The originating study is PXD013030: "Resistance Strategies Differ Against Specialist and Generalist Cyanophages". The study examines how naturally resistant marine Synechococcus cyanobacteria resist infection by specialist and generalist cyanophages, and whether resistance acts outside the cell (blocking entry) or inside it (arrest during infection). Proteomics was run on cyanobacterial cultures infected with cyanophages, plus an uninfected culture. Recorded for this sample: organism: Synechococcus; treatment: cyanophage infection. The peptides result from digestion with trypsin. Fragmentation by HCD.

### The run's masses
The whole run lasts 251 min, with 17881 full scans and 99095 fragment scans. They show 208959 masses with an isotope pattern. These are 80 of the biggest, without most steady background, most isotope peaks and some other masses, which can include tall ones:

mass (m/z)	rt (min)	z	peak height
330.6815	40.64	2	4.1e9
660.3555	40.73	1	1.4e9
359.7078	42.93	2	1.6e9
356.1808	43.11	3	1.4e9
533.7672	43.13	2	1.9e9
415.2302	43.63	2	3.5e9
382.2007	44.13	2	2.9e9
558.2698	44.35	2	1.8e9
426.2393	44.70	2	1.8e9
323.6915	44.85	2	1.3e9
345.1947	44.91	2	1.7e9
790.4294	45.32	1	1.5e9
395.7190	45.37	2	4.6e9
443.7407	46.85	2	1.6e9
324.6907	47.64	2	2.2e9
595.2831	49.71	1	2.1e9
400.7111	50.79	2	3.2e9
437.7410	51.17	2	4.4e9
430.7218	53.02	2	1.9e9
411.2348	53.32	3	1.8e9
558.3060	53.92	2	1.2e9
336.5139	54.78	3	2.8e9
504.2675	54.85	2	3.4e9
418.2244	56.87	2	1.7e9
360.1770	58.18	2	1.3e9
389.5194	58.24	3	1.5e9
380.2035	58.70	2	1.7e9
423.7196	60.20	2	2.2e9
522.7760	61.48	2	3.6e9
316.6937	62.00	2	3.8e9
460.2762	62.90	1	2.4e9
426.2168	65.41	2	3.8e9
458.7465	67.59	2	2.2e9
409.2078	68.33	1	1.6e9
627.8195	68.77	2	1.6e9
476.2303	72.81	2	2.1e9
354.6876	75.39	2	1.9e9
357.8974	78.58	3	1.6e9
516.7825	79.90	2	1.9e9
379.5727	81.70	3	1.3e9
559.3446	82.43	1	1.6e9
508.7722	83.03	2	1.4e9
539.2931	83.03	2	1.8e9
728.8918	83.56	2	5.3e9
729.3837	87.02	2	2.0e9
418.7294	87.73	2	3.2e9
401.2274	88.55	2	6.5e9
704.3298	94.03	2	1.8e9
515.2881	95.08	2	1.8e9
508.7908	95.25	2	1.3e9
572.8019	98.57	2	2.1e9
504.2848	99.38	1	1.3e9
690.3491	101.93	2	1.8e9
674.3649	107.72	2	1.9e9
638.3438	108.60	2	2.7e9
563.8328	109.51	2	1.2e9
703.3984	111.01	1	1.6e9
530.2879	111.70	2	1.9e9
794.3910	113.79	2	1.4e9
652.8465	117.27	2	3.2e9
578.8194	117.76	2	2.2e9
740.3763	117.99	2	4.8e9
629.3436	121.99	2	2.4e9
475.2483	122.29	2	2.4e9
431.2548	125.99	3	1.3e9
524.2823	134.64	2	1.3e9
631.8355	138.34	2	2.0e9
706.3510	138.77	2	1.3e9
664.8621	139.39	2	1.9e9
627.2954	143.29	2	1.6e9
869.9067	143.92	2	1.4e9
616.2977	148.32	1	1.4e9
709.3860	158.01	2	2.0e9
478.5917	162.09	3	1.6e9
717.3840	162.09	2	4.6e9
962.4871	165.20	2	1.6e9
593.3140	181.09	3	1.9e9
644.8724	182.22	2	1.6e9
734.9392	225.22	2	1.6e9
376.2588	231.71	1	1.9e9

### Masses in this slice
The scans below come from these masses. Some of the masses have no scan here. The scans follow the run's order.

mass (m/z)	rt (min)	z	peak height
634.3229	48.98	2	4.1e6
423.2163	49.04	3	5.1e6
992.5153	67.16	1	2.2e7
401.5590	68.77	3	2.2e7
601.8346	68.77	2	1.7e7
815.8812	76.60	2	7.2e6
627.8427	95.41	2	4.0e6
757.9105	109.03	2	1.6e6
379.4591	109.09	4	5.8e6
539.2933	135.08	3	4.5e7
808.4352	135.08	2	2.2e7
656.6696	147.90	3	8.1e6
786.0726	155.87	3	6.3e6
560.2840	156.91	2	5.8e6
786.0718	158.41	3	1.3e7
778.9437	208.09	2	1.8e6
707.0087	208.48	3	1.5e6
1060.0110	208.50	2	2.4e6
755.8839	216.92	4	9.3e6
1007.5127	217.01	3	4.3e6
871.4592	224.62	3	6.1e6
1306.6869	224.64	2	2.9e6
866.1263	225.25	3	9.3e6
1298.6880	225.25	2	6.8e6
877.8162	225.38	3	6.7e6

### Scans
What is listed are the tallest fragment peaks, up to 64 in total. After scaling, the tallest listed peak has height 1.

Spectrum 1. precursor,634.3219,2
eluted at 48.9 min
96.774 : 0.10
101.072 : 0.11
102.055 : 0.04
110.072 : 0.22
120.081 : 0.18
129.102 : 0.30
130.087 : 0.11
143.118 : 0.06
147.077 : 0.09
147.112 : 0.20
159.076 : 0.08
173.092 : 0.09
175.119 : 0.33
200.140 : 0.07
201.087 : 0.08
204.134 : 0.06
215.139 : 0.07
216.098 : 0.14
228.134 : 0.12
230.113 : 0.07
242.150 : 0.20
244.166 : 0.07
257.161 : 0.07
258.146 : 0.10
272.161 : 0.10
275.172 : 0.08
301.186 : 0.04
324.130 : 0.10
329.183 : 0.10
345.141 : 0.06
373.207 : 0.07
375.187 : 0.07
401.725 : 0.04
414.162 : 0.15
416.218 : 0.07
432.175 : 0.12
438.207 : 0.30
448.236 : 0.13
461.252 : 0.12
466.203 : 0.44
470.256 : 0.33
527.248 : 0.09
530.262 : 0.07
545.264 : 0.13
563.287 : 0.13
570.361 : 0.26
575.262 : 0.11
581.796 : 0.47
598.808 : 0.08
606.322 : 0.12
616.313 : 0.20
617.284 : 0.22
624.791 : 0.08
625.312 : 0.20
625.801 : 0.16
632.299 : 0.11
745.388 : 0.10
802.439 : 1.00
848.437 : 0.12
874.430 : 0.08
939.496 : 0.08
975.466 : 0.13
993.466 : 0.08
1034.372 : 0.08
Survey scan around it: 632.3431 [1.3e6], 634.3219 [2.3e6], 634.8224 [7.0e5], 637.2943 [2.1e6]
Peak assignments: y1 +R (175.119); y6 (606.322); y8 +PV (802.439); y8^2+ (401.725); y9 +H (939.496); y9^2+ (470.256); y11^2+ +GE (563.287); y12^2+ +A (598.808); b5 (466.203); b8^2+ +PVS (375.187); y9-18^2+ (461.252); a5 (438.207); prec-18^2+ (625.312); prec-17^2+ (625.801); internal GEH (324.130); immonium E (102.055); immonium H (110.072)
Best candidate: AAGEHPVSGVSTR (0.99)

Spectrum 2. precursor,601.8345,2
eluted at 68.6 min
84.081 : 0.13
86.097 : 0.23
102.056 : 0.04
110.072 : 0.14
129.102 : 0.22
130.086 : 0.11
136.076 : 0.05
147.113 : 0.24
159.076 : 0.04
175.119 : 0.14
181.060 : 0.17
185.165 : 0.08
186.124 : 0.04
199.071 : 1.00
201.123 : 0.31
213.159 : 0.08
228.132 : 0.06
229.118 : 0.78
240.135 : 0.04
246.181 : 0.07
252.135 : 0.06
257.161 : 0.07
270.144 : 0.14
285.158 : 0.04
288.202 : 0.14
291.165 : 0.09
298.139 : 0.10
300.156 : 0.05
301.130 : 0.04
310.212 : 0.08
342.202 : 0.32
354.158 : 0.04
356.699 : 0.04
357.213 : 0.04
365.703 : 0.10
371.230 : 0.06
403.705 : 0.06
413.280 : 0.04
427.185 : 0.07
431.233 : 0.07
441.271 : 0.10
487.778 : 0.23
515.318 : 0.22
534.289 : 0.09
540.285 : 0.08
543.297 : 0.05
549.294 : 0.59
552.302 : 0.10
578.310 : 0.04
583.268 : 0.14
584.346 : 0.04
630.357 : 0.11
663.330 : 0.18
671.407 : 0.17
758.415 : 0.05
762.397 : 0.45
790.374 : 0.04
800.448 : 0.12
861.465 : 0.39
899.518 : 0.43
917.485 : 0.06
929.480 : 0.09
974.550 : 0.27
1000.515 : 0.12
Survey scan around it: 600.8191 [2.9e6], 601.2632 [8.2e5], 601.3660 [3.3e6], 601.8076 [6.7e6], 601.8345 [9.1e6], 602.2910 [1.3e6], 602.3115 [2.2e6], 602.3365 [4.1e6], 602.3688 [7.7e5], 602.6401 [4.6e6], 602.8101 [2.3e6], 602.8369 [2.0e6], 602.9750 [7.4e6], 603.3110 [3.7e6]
Peak assignments: y1 +K (147.113); y3 +GS (291.165); y5 +KD (534.289); y6 +E (663.330); y7 +V (762.397); y8 +V (861.465); y8^2+ (431.233); y9 +I (974.550); y9^2+ (487.778); y10^2+ +E (552.302); b2 +VE (229.118); b3 +I (342.202); b4 +V (441.271); y1-18 (129.102); y1-17 (130.086); y10-18^2+ (543.297); a2 (201.123); internal IV-28 (185.165); internal IV (213.159); internal VEK (357.213); immonium K-17 (84.081); immonium L/I (86.097); immonium E (102.056)
Best candidate: VEIVVEKDGSK (0.99)

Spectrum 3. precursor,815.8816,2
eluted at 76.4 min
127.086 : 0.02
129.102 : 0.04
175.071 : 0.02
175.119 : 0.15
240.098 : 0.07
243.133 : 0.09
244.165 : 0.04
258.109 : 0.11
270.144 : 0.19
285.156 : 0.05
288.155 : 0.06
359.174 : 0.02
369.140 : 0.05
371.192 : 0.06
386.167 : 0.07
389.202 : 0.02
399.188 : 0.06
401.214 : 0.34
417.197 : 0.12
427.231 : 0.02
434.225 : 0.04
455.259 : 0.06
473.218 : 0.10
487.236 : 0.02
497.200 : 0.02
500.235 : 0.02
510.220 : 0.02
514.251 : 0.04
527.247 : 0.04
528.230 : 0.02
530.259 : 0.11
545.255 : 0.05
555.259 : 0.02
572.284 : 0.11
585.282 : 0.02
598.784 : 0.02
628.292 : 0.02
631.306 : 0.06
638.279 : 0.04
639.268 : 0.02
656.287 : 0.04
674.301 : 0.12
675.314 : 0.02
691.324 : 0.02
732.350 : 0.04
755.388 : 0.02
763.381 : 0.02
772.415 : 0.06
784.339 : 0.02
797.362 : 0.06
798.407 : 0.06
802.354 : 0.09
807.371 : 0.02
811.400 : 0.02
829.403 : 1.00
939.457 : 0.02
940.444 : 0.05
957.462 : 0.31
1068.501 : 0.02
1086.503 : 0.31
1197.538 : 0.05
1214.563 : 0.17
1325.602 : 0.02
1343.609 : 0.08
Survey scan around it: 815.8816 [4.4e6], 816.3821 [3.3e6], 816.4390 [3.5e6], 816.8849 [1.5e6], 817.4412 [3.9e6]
Peak assignments: y1 +R (175.119); y3 +PE (401.214); y4 +E (530.259); y5 +T (631.306); y6 +T (732.350); y7 +P (829.403); y8 +Q (957.462); y9 +E (1086.503); y10 +Q (1214.563); y11 +E (1343.609); b2 +SS (175.071); b3 +L (288.155); b4 +E (417.197); b5 +Q (545.255); b6 +E (674.301); b7 +Q (802.354); y7-18 (811.400); y8-18 (939.457); y8-17 (940.444); y9-18 (1068.501); y10-17 (1197.538); y10-18^2+ (598.784); y11-18 (1325.602); b3-18 (270.144); b4-18 (399.188); b5-18 (527.247); b5-17 (528.230); b6-18 (656.287); b7-18 (784.339); a4 (389.202); prec-17^2+ (807.371); internal EQ-18 (240.098); internal LE (243.133); internal EQ (258.109); internal LEQ (371.192); internal QEQ (386.167); internal LEQE (500.235)
Best candidate: SSLEQEQPTTEPER (0.99)

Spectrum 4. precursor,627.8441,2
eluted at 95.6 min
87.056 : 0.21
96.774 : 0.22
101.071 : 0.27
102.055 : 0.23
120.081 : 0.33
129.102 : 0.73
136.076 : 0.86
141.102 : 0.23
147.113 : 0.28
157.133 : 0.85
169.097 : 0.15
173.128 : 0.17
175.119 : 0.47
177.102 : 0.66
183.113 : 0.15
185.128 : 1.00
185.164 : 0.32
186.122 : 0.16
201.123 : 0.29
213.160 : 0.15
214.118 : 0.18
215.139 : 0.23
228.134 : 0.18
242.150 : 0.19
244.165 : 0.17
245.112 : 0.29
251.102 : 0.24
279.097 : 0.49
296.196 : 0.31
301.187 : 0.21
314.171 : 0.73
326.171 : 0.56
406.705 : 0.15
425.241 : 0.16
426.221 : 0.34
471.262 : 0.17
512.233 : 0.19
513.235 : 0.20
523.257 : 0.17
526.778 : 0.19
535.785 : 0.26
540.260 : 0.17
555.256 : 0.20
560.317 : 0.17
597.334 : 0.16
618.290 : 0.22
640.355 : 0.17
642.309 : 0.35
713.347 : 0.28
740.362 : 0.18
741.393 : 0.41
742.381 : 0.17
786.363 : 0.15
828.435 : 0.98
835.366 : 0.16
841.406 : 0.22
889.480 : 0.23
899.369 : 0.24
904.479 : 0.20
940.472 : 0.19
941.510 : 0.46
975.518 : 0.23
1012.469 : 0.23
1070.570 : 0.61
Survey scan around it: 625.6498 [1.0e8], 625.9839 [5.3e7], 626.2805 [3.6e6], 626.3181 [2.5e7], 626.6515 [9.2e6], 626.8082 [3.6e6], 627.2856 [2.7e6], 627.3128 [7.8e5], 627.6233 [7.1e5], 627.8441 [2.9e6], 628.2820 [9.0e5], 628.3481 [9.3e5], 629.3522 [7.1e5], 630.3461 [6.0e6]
Peak assignments: y1 +R (175.119); y3 +HN (426.221); y5 +TI (640.355); y6 +T (741.393); y7 +S (828.435); y8 +I (941.510); y8^2+ (471.262); y9 +E (1070.570); y9^2+ (535.785); b2 +AL (185.128); b3 +E (314.171); y9-18^2+ (526.778); b6-18 (597.334); a2 (157.133); immonium N (87.056); immonium E (102.055)
Best candidate: ALEISTTIHNR (0.99)

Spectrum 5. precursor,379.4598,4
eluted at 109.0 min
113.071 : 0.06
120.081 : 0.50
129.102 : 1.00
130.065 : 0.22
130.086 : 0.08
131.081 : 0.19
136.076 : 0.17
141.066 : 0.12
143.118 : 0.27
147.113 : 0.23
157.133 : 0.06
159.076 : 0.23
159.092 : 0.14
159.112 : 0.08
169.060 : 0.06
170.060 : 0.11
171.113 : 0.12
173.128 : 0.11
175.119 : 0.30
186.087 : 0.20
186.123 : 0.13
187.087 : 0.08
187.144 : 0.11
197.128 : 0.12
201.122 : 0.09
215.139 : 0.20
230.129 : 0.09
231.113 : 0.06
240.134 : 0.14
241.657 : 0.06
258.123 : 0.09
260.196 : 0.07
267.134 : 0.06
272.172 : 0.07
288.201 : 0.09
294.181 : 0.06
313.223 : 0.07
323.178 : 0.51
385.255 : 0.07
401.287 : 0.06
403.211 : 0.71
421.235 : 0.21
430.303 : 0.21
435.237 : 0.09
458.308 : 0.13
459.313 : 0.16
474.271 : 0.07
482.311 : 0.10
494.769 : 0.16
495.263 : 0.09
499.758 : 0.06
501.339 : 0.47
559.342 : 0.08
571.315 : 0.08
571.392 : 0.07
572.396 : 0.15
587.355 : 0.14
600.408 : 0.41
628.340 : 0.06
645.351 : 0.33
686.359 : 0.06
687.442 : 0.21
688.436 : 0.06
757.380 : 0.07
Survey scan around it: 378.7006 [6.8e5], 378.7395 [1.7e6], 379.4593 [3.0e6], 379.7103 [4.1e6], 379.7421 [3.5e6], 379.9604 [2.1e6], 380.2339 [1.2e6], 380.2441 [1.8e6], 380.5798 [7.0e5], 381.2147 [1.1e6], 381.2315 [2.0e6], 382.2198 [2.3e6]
Peak assignments: y1 +R (175.119); y3 +PM (403.211); y6 +GGK (645.351); y6^2+ (323.178); b3 +LKA (313.223); b5 +WE (628.340); b6 +E (757.380); y8-18^2+ (435.237); y9-18^2+ (499.758); immonium W (159.092)
Best candidate: LKAWEEIGGKPMR (0.99)

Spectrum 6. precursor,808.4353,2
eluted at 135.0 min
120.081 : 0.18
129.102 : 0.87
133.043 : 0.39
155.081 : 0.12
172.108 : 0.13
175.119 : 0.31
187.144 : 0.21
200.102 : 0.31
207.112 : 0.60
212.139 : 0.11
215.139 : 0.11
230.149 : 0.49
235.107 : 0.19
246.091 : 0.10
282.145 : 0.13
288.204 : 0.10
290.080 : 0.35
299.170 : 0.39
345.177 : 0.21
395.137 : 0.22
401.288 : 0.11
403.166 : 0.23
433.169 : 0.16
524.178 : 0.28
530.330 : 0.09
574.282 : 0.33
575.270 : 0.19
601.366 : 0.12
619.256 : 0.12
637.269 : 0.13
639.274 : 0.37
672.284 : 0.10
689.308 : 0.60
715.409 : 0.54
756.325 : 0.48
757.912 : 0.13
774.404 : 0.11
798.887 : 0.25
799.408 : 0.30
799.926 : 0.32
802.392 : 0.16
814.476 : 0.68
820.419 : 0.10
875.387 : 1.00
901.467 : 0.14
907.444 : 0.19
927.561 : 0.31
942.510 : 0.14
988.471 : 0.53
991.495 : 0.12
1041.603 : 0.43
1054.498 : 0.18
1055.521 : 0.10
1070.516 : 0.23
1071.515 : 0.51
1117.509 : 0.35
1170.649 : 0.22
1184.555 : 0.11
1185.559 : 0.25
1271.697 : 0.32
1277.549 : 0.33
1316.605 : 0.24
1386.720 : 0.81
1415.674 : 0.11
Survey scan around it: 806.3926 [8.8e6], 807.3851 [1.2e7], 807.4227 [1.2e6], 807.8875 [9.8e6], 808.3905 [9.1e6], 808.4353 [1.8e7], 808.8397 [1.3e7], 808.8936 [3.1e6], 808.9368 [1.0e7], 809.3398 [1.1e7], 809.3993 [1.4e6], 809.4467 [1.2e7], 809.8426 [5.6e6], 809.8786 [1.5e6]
Peak assignments: y1 +R (175.119); y2 +L (288.204); y3 +L (401.288); y4 +E (530.330); y5 +A (601.366); y6 +N (715.409); y7 +V (814.476); y8 +L (927.561); y9 +N (1041.603); y10 +E (1170.649); y11 +T (1271.697); y12 +D (1386.720); y13^2+ +K (757.912); b2 +TK (230.149); b3 +D (345.177); b5 +TE (575.270); b6 +N (689.308); b7 +L (802.392); b8 +V (901.467); b2-18 (212.139); b6-17 (672.284); prec-17^2+ (799.926)
Best candidate: TKDTENLVNAELLR (0.99)

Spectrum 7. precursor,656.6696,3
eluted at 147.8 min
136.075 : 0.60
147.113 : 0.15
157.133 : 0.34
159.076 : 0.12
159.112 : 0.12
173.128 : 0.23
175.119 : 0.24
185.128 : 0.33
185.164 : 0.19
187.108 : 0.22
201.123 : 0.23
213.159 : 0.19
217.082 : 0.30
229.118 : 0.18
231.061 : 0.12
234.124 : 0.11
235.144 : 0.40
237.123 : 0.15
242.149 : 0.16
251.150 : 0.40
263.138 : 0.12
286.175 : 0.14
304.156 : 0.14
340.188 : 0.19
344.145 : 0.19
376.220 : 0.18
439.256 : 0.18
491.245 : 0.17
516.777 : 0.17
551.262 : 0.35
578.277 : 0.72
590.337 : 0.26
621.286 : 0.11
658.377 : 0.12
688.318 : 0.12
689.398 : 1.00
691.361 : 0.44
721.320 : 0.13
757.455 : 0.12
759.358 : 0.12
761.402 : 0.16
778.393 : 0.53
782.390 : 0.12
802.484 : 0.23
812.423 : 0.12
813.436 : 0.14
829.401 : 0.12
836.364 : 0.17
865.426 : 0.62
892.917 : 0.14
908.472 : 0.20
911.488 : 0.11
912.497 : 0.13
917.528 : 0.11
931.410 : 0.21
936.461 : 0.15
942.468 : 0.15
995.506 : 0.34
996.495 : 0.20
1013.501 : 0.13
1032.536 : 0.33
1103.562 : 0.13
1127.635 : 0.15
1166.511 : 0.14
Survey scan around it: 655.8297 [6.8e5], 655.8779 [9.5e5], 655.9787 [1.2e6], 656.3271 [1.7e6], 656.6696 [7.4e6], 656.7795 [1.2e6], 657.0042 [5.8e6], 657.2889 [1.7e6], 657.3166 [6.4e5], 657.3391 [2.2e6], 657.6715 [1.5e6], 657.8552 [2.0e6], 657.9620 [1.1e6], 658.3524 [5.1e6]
Peak assignments: y1 +K (147.113); y3 +TQ (376.220); y4 +D (491.245); y5 +S (578.277); y6 +L (691.361); y7 +S (778.393); y8 +S (865.426); y9 +A (936.461); y11 +DD (1166.511); b2 +LH (251.150); b6 (689.398); b7 +I (802.484); b9 +DD (1032.536); b10 +A (1103.562); y4-18^2+ (237.123); internal PEL (340.188); internal IDD (344.145); internal PELV (439.256)
Best candidate: LHPELVIDDASSLSDTQK (0.99)

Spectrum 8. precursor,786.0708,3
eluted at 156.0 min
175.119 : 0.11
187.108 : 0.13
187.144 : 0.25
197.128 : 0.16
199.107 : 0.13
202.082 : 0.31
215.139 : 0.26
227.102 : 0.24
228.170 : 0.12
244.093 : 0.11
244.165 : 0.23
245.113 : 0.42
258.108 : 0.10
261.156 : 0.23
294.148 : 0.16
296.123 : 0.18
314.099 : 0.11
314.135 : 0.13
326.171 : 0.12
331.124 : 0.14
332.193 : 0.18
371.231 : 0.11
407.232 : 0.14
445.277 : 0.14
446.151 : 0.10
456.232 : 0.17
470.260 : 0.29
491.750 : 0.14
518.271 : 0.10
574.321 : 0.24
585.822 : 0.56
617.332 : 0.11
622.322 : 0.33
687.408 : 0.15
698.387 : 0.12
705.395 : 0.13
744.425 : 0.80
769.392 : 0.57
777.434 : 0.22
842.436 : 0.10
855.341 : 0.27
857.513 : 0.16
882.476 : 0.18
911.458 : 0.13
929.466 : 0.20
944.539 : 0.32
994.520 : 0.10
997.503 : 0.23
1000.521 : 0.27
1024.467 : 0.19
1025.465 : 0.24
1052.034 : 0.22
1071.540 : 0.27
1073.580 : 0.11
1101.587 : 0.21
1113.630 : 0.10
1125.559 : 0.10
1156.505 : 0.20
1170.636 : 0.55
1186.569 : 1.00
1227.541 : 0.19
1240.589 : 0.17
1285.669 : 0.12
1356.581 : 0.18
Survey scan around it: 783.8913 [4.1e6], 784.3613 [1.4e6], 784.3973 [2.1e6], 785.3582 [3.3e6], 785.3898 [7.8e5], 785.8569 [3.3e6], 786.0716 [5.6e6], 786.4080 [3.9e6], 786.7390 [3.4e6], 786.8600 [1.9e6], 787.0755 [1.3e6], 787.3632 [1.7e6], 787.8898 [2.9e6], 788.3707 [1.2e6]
Peak assignments: no assignments
Best candidate: unidentified

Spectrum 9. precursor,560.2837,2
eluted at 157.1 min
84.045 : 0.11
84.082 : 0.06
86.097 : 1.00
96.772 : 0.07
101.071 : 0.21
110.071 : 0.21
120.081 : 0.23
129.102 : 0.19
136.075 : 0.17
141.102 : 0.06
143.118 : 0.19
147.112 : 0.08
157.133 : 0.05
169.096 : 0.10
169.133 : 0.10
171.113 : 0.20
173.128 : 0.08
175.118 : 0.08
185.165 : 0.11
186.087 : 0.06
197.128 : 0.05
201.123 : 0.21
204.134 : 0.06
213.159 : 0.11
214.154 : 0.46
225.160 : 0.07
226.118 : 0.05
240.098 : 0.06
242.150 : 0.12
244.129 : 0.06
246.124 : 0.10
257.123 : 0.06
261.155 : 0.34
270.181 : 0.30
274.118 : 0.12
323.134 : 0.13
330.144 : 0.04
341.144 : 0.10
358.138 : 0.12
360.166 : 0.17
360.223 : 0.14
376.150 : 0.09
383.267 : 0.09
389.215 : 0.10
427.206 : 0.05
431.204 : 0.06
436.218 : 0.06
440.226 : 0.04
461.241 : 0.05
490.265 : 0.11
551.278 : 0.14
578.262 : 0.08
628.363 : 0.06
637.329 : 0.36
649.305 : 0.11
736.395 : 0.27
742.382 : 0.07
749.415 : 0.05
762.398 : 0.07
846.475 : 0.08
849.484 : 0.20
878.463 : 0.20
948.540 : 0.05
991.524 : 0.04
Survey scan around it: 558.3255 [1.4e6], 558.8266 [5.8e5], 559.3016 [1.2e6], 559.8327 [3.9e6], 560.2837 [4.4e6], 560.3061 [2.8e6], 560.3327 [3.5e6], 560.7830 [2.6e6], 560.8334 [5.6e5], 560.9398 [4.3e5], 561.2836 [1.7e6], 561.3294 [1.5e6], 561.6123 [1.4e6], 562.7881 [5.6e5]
Peak assignments: y3 +HGF (360.166); y4 +A (431.204); y5 +F (578.262); y6 +A (649.305); y7 +L (762.398); b2 +QG (186.087); b3 +A (257.123); b3-17 (240.098); b4-17 (341.144); b8-18 (742.382); b9-18^2+ (440.226); a1 (101.071); prec-18^2+ (551.278); internal AFAH (427.206); immonium Q-17 (84.045); immonium L/I (86.097); immonium H (110.071); immonium F (120.081)
Best candidate: QGATLAFAHGF (0.95)

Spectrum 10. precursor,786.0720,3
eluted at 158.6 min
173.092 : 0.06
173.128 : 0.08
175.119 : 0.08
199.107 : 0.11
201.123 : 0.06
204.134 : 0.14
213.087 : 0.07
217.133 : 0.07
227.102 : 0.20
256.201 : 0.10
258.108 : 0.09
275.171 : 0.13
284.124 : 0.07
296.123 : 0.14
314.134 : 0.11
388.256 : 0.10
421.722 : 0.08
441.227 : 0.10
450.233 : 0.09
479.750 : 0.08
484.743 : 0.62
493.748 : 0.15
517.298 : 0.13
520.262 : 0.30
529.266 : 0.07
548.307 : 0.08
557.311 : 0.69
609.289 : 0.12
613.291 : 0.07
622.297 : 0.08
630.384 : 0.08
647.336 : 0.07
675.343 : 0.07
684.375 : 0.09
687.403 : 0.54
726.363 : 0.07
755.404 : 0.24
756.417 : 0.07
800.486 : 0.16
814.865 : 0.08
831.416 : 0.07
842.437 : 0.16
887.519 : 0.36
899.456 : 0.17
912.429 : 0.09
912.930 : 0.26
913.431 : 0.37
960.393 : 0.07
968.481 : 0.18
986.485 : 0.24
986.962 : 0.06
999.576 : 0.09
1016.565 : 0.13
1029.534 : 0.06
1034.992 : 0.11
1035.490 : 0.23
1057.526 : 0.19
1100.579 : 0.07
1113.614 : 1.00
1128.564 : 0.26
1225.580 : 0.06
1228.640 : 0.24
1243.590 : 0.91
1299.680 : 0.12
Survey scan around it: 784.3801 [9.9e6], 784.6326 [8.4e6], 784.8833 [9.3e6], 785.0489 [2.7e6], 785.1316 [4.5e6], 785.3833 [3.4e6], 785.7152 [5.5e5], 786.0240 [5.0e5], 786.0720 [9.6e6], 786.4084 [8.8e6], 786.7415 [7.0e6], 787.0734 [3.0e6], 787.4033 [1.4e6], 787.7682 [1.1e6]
Peak assignments: y2 +GK (204.134); y3 +A (275.171); y4 +L (388.256); y5 +E (517.298); y6 +I (630.384); y7 +G (687.403); y8 +I (800.486); y9 +S (887.519); y10 +E (1016.565); y11 +P (1113.614); y11^2+ (557.311); y12 +D (1228.640); y13 +A (1299.680); b6 (755.404); b7 +S (842.437); b7^2+ (421.722); b8 +G (899.456); b8^2+ (450.233); b9 +S (986.485); b9^2+ (493.748); b10 +A (1057.526); b10^2+ (529.266); b11 +A (1128.564); b12 +D (1243.590); b12^2+ (622.297); y11-18^2+ (548.307); b8-18^2+ (441.227); b9-18 (968.481); b9-18^2+ (484.743); b10-18^2+ (520.262); b12-18 (1225.580); b12-18^2+ (613.291); a2 (256.201); a10 (1029.534); internal SI-28 (173.128); internal PE-28 (199.107); internal SI (201.123); internal DP (213.087); internal PE (227.102); internal AAD (258.108); internal ADP (284.124); internal PES-18 (296.123); internal PES (314.134)
Best candidate: (cam)-LIRDEASGSAADPESIGIELAGK (0.55); else LIRDE(cam)ASGSAADPESIGIELAGK (0.10); else LIRD(cam)EASGSAADPESIGIELAGK (0.05); else something unlisted (0.30)

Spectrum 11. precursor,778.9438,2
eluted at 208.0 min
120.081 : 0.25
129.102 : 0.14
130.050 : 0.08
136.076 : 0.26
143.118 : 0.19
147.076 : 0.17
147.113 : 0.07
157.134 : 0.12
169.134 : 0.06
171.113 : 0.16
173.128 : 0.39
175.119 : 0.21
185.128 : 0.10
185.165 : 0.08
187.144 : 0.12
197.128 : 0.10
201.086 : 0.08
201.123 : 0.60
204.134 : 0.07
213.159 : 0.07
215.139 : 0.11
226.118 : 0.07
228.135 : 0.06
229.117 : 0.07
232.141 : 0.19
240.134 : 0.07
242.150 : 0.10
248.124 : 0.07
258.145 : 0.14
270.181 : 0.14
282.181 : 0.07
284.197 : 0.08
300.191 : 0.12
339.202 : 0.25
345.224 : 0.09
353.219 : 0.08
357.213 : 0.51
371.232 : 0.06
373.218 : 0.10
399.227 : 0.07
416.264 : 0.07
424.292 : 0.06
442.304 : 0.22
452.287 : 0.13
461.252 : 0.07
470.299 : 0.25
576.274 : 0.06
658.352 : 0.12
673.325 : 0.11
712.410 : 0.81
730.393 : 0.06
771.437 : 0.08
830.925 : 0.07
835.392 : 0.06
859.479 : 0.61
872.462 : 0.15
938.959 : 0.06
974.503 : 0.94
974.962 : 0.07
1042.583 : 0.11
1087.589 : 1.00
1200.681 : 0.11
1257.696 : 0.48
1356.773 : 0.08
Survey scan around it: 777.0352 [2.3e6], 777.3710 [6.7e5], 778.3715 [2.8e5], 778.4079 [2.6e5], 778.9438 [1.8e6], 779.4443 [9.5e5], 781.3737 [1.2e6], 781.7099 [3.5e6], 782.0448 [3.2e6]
Peak assignments: y1 +R (175.119); y2 +G (232.141); y3 +I (345.224); y4 +A (416.264); y7 +PQA (712.410); y8 +F (859.479); y9 +D (974.503); y10 +I (1087.589); y11 +I (1200.681); y12 +G (1257.696); y13 +V (1356.773); b2 +SL (201.123); b3 +V (300.191); b4 +G (357.213); b5 +I (470.299); b3-18 (282.181); b4-18 (339.202); b5-18 (452.287); a2 (173.128); a5 (442.304); internal GI-28 (143.118); internal AI-28 (157.134); internal GI (171.113); internal AI (185.128); internal LV-28 (185.165); internal LV (213.159); internal PQ (226.118); internal ID (229.117); internal AIG (242.150); internal LVG (270.181); internal GII (284.197); internal GIID (399.227); immonium F (120.081)
Best candidate: SLVGIIDFPQAAIGR (0.99)

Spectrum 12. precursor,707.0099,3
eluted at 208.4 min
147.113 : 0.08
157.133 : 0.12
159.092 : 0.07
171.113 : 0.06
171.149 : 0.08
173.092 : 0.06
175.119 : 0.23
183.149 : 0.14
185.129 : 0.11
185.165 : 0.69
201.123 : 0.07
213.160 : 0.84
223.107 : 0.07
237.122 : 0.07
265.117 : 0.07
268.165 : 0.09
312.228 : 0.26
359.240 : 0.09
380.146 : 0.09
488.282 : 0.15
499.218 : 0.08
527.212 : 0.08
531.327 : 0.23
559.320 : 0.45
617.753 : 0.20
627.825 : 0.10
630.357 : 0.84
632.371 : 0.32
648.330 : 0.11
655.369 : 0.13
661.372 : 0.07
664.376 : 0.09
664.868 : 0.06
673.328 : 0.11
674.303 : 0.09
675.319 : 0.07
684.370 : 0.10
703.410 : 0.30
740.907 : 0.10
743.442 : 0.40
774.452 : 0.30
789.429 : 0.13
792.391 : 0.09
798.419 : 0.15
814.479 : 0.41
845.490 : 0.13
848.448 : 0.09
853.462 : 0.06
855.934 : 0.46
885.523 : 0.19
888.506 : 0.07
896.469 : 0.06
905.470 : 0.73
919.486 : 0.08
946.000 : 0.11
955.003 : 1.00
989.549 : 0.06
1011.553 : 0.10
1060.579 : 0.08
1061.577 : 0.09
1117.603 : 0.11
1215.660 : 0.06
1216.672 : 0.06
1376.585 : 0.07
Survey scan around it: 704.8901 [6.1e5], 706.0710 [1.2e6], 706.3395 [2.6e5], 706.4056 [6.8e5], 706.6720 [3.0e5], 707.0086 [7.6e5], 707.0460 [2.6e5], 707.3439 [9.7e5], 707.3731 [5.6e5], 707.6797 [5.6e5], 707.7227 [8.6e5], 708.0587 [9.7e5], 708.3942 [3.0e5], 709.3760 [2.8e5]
Peak assignments: y1 +R (175.119); y3 +AL (359.240); y4 +E (488.282); y5 +A (559.320); y6 +A (630.357); y7 +I (743.442); y8 +A (814.479); y9 +A (885.523); b2 +YT (265.117); b3 +D (380.146); b4 +F (527.212); b14 (1376.585); a2 (237.122); a4 (499.218)
Best candidate: YTDFFGSSGSNAAAIAAEALR (0.99)

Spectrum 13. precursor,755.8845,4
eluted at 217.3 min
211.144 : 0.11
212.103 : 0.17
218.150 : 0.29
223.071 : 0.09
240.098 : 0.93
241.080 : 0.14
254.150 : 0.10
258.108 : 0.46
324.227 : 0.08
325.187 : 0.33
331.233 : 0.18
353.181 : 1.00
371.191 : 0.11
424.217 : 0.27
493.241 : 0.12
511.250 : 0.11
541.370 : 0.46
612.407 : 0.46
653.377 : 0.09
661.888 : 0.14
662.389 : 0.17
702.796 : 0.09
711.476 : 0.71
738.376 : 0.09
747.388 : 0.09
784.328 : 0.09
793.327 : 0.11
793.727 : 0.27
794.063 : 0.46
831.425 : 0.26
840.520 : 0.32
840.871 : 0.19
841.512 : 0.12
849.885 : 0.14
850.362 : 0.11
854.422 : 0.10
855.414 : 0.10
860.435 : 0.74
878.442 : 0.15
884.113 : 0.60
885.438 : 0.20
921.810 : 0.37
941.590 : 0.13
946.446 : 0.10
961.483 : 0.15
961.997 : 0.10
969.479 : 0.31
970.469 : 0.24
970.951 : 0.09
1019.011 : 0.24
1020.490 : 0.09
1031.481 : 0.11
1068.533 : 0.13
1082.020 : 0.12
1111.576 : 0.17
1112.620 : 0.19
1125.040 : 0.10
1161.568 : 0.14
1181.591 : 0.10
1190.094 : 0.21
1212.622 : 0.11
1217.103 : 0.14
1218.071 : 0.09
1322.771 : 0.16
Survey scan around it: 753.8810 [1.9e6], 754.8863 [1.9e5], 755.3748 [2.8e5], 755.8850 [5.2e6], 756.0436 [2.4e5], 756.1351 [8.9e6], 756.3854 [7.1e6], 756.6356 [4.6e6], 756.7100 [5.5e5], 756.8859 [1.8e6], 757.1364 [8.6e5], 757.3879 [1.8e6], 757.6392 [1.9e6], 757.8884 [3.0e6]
Peak assignments: y2 +AK (218.150); y3 +I (331.233); y5 +PI (541.370); y6 +A (612.407); y7 +V (711.476); y8 +E (840.520); y11 +GNT (1112.620); y13 +PL (1322.771); y13^2+ (661.888); y18^2+ (969.479); y19^2+ +V (1019.011); y22^2+ +GEV (1161.568); y23^2+ +G (1190.094); b2 +EQ (258.108); b3 +L (371.191); b9 (885.438); y13-17^2+ (653.377); b2-18 (240.098); b2-17 (241.080); b3-18 (353.181); b4-18 (424.217); b5-18 (511.250); b8-18 (738.376); internal LP (211.144); internal LPL (324.227); y13^2+ iso1 (662.389)
Best candidate: EQLASLGGEVVGEDYLPLGNTEVAPIIAK and a calcium ion in place of two protons (+37.947 Da), position not fixed by the fragments (0.90)

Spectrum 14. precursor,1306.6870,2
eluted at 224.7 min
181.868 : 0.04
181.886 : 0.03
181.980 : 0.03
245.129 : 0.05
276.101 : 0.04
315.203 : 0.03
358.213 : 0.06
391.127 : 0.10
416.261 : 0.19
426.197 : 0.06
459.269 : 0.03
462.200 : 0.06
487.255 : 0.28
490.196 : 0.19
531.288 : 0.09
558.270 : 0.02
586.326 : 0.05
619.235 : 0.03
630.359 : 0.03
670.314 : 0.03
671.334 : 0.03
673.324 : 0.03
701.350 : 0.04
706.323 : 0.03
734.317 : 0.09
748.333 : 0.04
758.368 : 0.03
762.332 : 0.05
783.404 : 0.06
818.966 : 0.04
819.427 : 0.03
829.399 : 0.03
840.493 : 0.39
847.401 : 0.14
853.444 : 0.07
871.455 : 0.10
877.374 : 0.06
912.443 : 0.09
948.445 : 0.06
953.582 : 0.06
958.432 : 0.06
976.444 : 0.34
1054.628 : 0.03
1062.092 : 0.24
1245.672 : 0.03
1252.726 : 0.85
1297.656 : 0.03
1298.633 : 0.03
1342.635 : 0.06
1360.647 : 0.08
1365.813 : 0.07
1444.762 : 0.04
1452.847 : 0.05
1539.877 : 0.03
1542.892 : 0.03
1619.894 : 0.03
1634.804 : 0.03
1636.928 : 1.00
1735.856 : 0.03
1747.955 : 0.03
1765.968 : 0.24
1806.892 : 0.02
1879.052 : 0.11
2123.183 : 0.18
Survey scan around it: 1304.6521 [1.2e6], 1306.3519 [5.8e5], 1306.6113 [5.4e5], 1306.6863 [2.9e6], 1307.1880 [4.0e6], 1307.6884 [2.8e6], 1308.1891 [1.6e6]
Peak assignments: y4 (416.261); y5 +D (531.288); y6 +V (630.359); y8 +PL (840.493); y9 +L (953.582); y10 +T (1054.628); y12 +PT (1252.726); y13 +I (1365.813); y14 +S (1452.847); y15 +S (1539.877); y16 +P (1636.928); y16^2+ (818.966); y17 +E (1765.968); y18 +L (1879.052); y20 +PF (2123.183); y20^2+ (1062.092); b5 (490.196); b7 +PF (734.317); b8 +L (847.401); b9 +E (976.444); b13 (1360.647); y16-17 (1619.894); y17-18 (1747.955); b5-64 (426.197); b8-64 (783.404); b8-18 (829.399); b9-64 (912.443); b9-18 (958.432); b13-18 (1342.635); a5 (462.200); a7 (706.323); a9 (948.445); internal PF (245.129); internal M(ox)GA (276.101); internal PFL (358.213); internal DM(ox)GA (391.127); internal PFLE (487.255)
Best candidate: VDM(ox)GAPFLEPSSIPTTLPLVDGLAR (0.99)

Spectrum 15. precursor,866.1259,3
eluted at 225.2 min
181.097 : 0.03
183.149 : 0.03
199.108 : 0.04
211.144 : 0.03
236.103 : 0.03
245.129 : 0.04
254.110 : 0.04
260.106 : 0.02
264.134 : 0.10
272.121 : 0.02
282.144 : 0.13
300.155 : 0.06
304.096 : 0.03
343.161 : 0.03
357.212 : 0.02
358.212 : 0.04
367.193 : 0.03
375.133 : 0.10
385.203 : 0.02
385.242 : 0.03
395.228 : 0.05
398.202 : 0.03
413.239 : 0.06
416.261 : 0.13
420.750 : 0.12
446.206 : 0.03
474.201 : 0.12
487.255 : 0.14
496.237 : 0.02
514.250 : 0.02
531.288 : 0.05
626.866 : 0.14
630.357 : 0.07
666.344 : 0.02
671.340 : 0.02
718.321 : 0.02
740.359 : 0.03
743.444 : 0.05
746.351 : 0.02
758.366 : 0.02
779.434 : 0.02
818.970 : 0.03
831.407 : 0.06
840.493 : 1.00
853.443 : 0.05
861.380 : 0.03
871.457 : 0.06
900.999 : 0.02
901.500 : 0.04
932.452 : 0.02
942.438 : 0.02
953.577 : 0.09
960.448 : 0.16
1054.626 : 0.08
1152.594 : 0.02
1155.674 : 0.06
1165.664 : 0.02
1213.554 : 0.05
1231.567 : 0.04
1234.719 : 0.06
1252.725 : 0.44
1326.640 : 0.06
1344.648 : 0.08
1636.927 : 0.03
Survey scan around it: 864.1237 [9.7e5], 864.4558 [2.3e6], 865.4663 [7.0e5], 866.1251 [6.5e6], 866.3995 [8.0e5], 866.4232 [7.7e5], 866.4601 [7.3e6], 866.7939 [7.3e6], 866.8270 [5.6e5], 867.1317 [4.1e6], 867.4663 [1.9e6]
Compared with scan 14, the neutral mass is about 16.00 Da lighter. Shared peaks include that scan's y5, y6, y8, y9, y10, y12, y16 and y16^2+. Shifted by that mass: scan 14's b5 to 474.201, b7 to 718.321, b8 to 831.407, b9 to 960.448, b13 to 1344.648.
Peak assignments: y4 (416.261); y5 +D (531.288); y6 +V (630.357); y7 +L (743.444); y8 +P (840.493); y8^2+ (420.750); y9 +L (953.577); y10 +T (1054.626); y11 +T (1155.674); y12 +P (1252.725); y12^2+ (626.866); y16 (1636.927); y16^2+ (818.970); b5 (474.201); b7 +PF (718.321); b8 +L (831.407); b9 +E (960.448); b12 +PSS (1231.567); b13 +I (1344.648); y12-18 (1234.719); b9-18 (942.438); b12-18 (1213.554); b13-18 (1326.640); a5 (446.206); a9 (932.452); internal PT-18 (181.097); internal IP-28 (183.149); internal PT (199.108); internal IP (211.144); internal PF (245.129); internal MGA (260.106); internal PTT-18 (282.144); internal PTT (300.155); internal DMG (304.096); internal PFL (358.212); internal DMGA (375.133); internal IPTT (413.239); internal PFLE (487.255); internal PFLEPS (671.340)
Best candidate: VDMGAPFLEPSSIPTTLPLVDGLAR (0.99)

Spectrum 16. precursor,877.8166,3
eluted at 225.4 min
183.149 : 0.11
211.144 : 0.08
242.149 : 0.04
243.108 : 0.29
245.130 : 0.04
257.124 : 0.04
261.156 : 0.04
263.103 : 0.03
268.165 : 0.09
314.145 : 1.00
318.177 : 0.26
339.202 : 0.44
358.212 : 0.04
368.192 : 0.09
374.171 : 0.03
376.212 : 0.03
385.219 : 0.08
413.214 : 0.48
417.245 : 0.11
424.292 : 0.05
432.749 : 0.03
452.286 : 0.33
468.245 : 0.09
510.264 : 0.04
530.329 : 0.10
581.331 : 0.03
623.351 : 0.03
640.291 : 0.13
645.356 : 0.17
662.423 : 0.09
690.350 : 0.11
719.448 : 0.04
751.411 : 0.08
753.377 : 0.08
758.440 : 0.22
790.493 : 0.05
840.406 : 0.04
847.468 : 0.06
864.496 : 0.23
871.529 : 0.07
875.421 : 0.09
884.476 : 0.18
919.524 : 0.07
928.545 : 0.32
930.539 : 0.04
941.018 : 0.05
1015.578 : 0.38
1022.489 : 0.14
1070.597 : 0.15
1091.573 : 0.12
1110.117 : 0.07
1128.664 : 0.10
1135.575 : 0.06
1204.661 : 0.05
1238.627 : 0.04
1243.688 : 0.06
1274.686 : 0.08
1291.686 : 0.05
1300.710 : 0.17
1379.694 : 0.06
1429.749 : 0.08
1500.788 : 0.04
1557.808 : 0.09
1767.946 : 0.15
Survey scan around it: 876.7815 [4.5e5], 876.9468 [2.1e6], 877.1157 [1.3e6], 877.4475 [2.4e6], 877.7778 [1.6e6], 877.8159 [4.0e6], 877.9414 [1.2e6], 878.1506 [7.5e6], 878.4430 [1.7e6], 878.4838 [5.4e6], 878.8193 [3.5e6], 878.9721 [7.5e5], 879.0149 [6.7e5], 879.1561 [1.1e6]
Peak assignments: y2 +NK (261.156); y3 +G (318.177); y4 +V (417.245); y5 +L (530.329); y6 +D (645.356); y7 +I (758.440); y8 +I (871.529); y9 +G (928.545); y10 +S (1015.578); y11 +L (1128.664); y12 +D (1243.688); y13 +G (1300.710); y14 +E (1429.749); y15 +A (1500.788); y16 +G (1557.808); y18 +PI (1767.946); y18^2+ (884.476); y19^2+ +L (941.018); y22^2+ +PIQ (1110.117); b2 +(cam)-AN (243.108); b3 +A (314.145); b4 +V (413.214); b5 +P (510.264); b6 +I (623.351); b7 +Q (751.411); b8 +L (864.496); b8-17 (847.468); a4 (385.219); internal PI-28 (183.149); internal PI (211.144); internal IQ (242.149); internal AVP (268.165); internal PIQ (339.202); internal PIQL (452.286); internal PIGAE (468.245); internal PIQLPI (662.423)
Best candidate: (cam)-ANAVPIQLPIGAEGDLSGIIDLVGNK (0.70); else something unlisted (0.30)

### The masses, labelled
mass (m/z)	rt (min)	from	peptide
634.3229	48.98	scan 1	AAGEHPVSGVSTR
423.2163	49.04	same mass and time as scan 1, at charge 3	AAGEHPVSGVSTR
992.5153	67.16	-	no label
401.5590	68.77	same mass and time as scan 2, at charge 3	VEIVVEKDGSK
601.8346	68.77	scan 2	VEIVVEKDGSK
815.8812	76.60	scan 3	SSLEQEQPTTEPER
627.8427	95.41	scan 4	ALEISTTIHNR
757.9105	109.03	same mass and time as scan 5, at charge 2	LKAWEEIGGKPMR
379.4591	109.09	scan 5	LKAWEEIGGKPMR
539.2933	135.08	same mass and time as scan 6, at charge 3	TKDTENLVNAELLR
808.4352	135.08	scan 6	TKDTENLVNAELLR
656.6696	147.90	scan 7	LHPELVIDDASSLSDTQK
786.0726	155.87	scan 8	no label
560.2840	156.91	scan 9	QGATLAFAHGF
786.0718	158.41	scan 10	(cam)-LIRDEASGSAADPESIGIELAGK (uncertain)
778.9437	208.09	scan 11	SLVGIIDFPQAAIGR
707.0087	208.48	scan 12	YTDFFGSSGSNAAAIAAEALR
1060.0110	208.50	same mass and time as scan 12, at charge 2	YTDFFGSSGSNAAAIAAEALR
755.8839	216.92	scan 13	EQLASLGGEVVGEDYLPLGNTEVAPIIAK plus a calcium ion in place of two protons (+37.947 Da), site not determined
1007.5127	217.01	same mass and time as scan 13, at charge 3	EQLASLGGEVVGEDYLPLGNTEVAPIIAK with a calcium ion in place of two protons (+37.947 Da); the site is not settled
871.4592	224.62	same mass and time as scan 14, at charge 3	VDM(ox)GAPFLEPSSIPTTLPLVDGLAR
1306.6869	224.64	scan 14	VDM(ox)GAPFLEPSSIPTTLPLVDGLAR
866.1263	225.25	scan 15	VDMGAPFLEPSSIPTTLPLVDGLAR
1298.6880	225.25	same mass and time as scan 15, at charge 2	VDMGAPFLEPSSIPTTLPLVDGLAR
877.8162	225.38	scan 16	(cam)-ANAVPIQLPIGAEGDLSGIIDLVGNK (uncertain)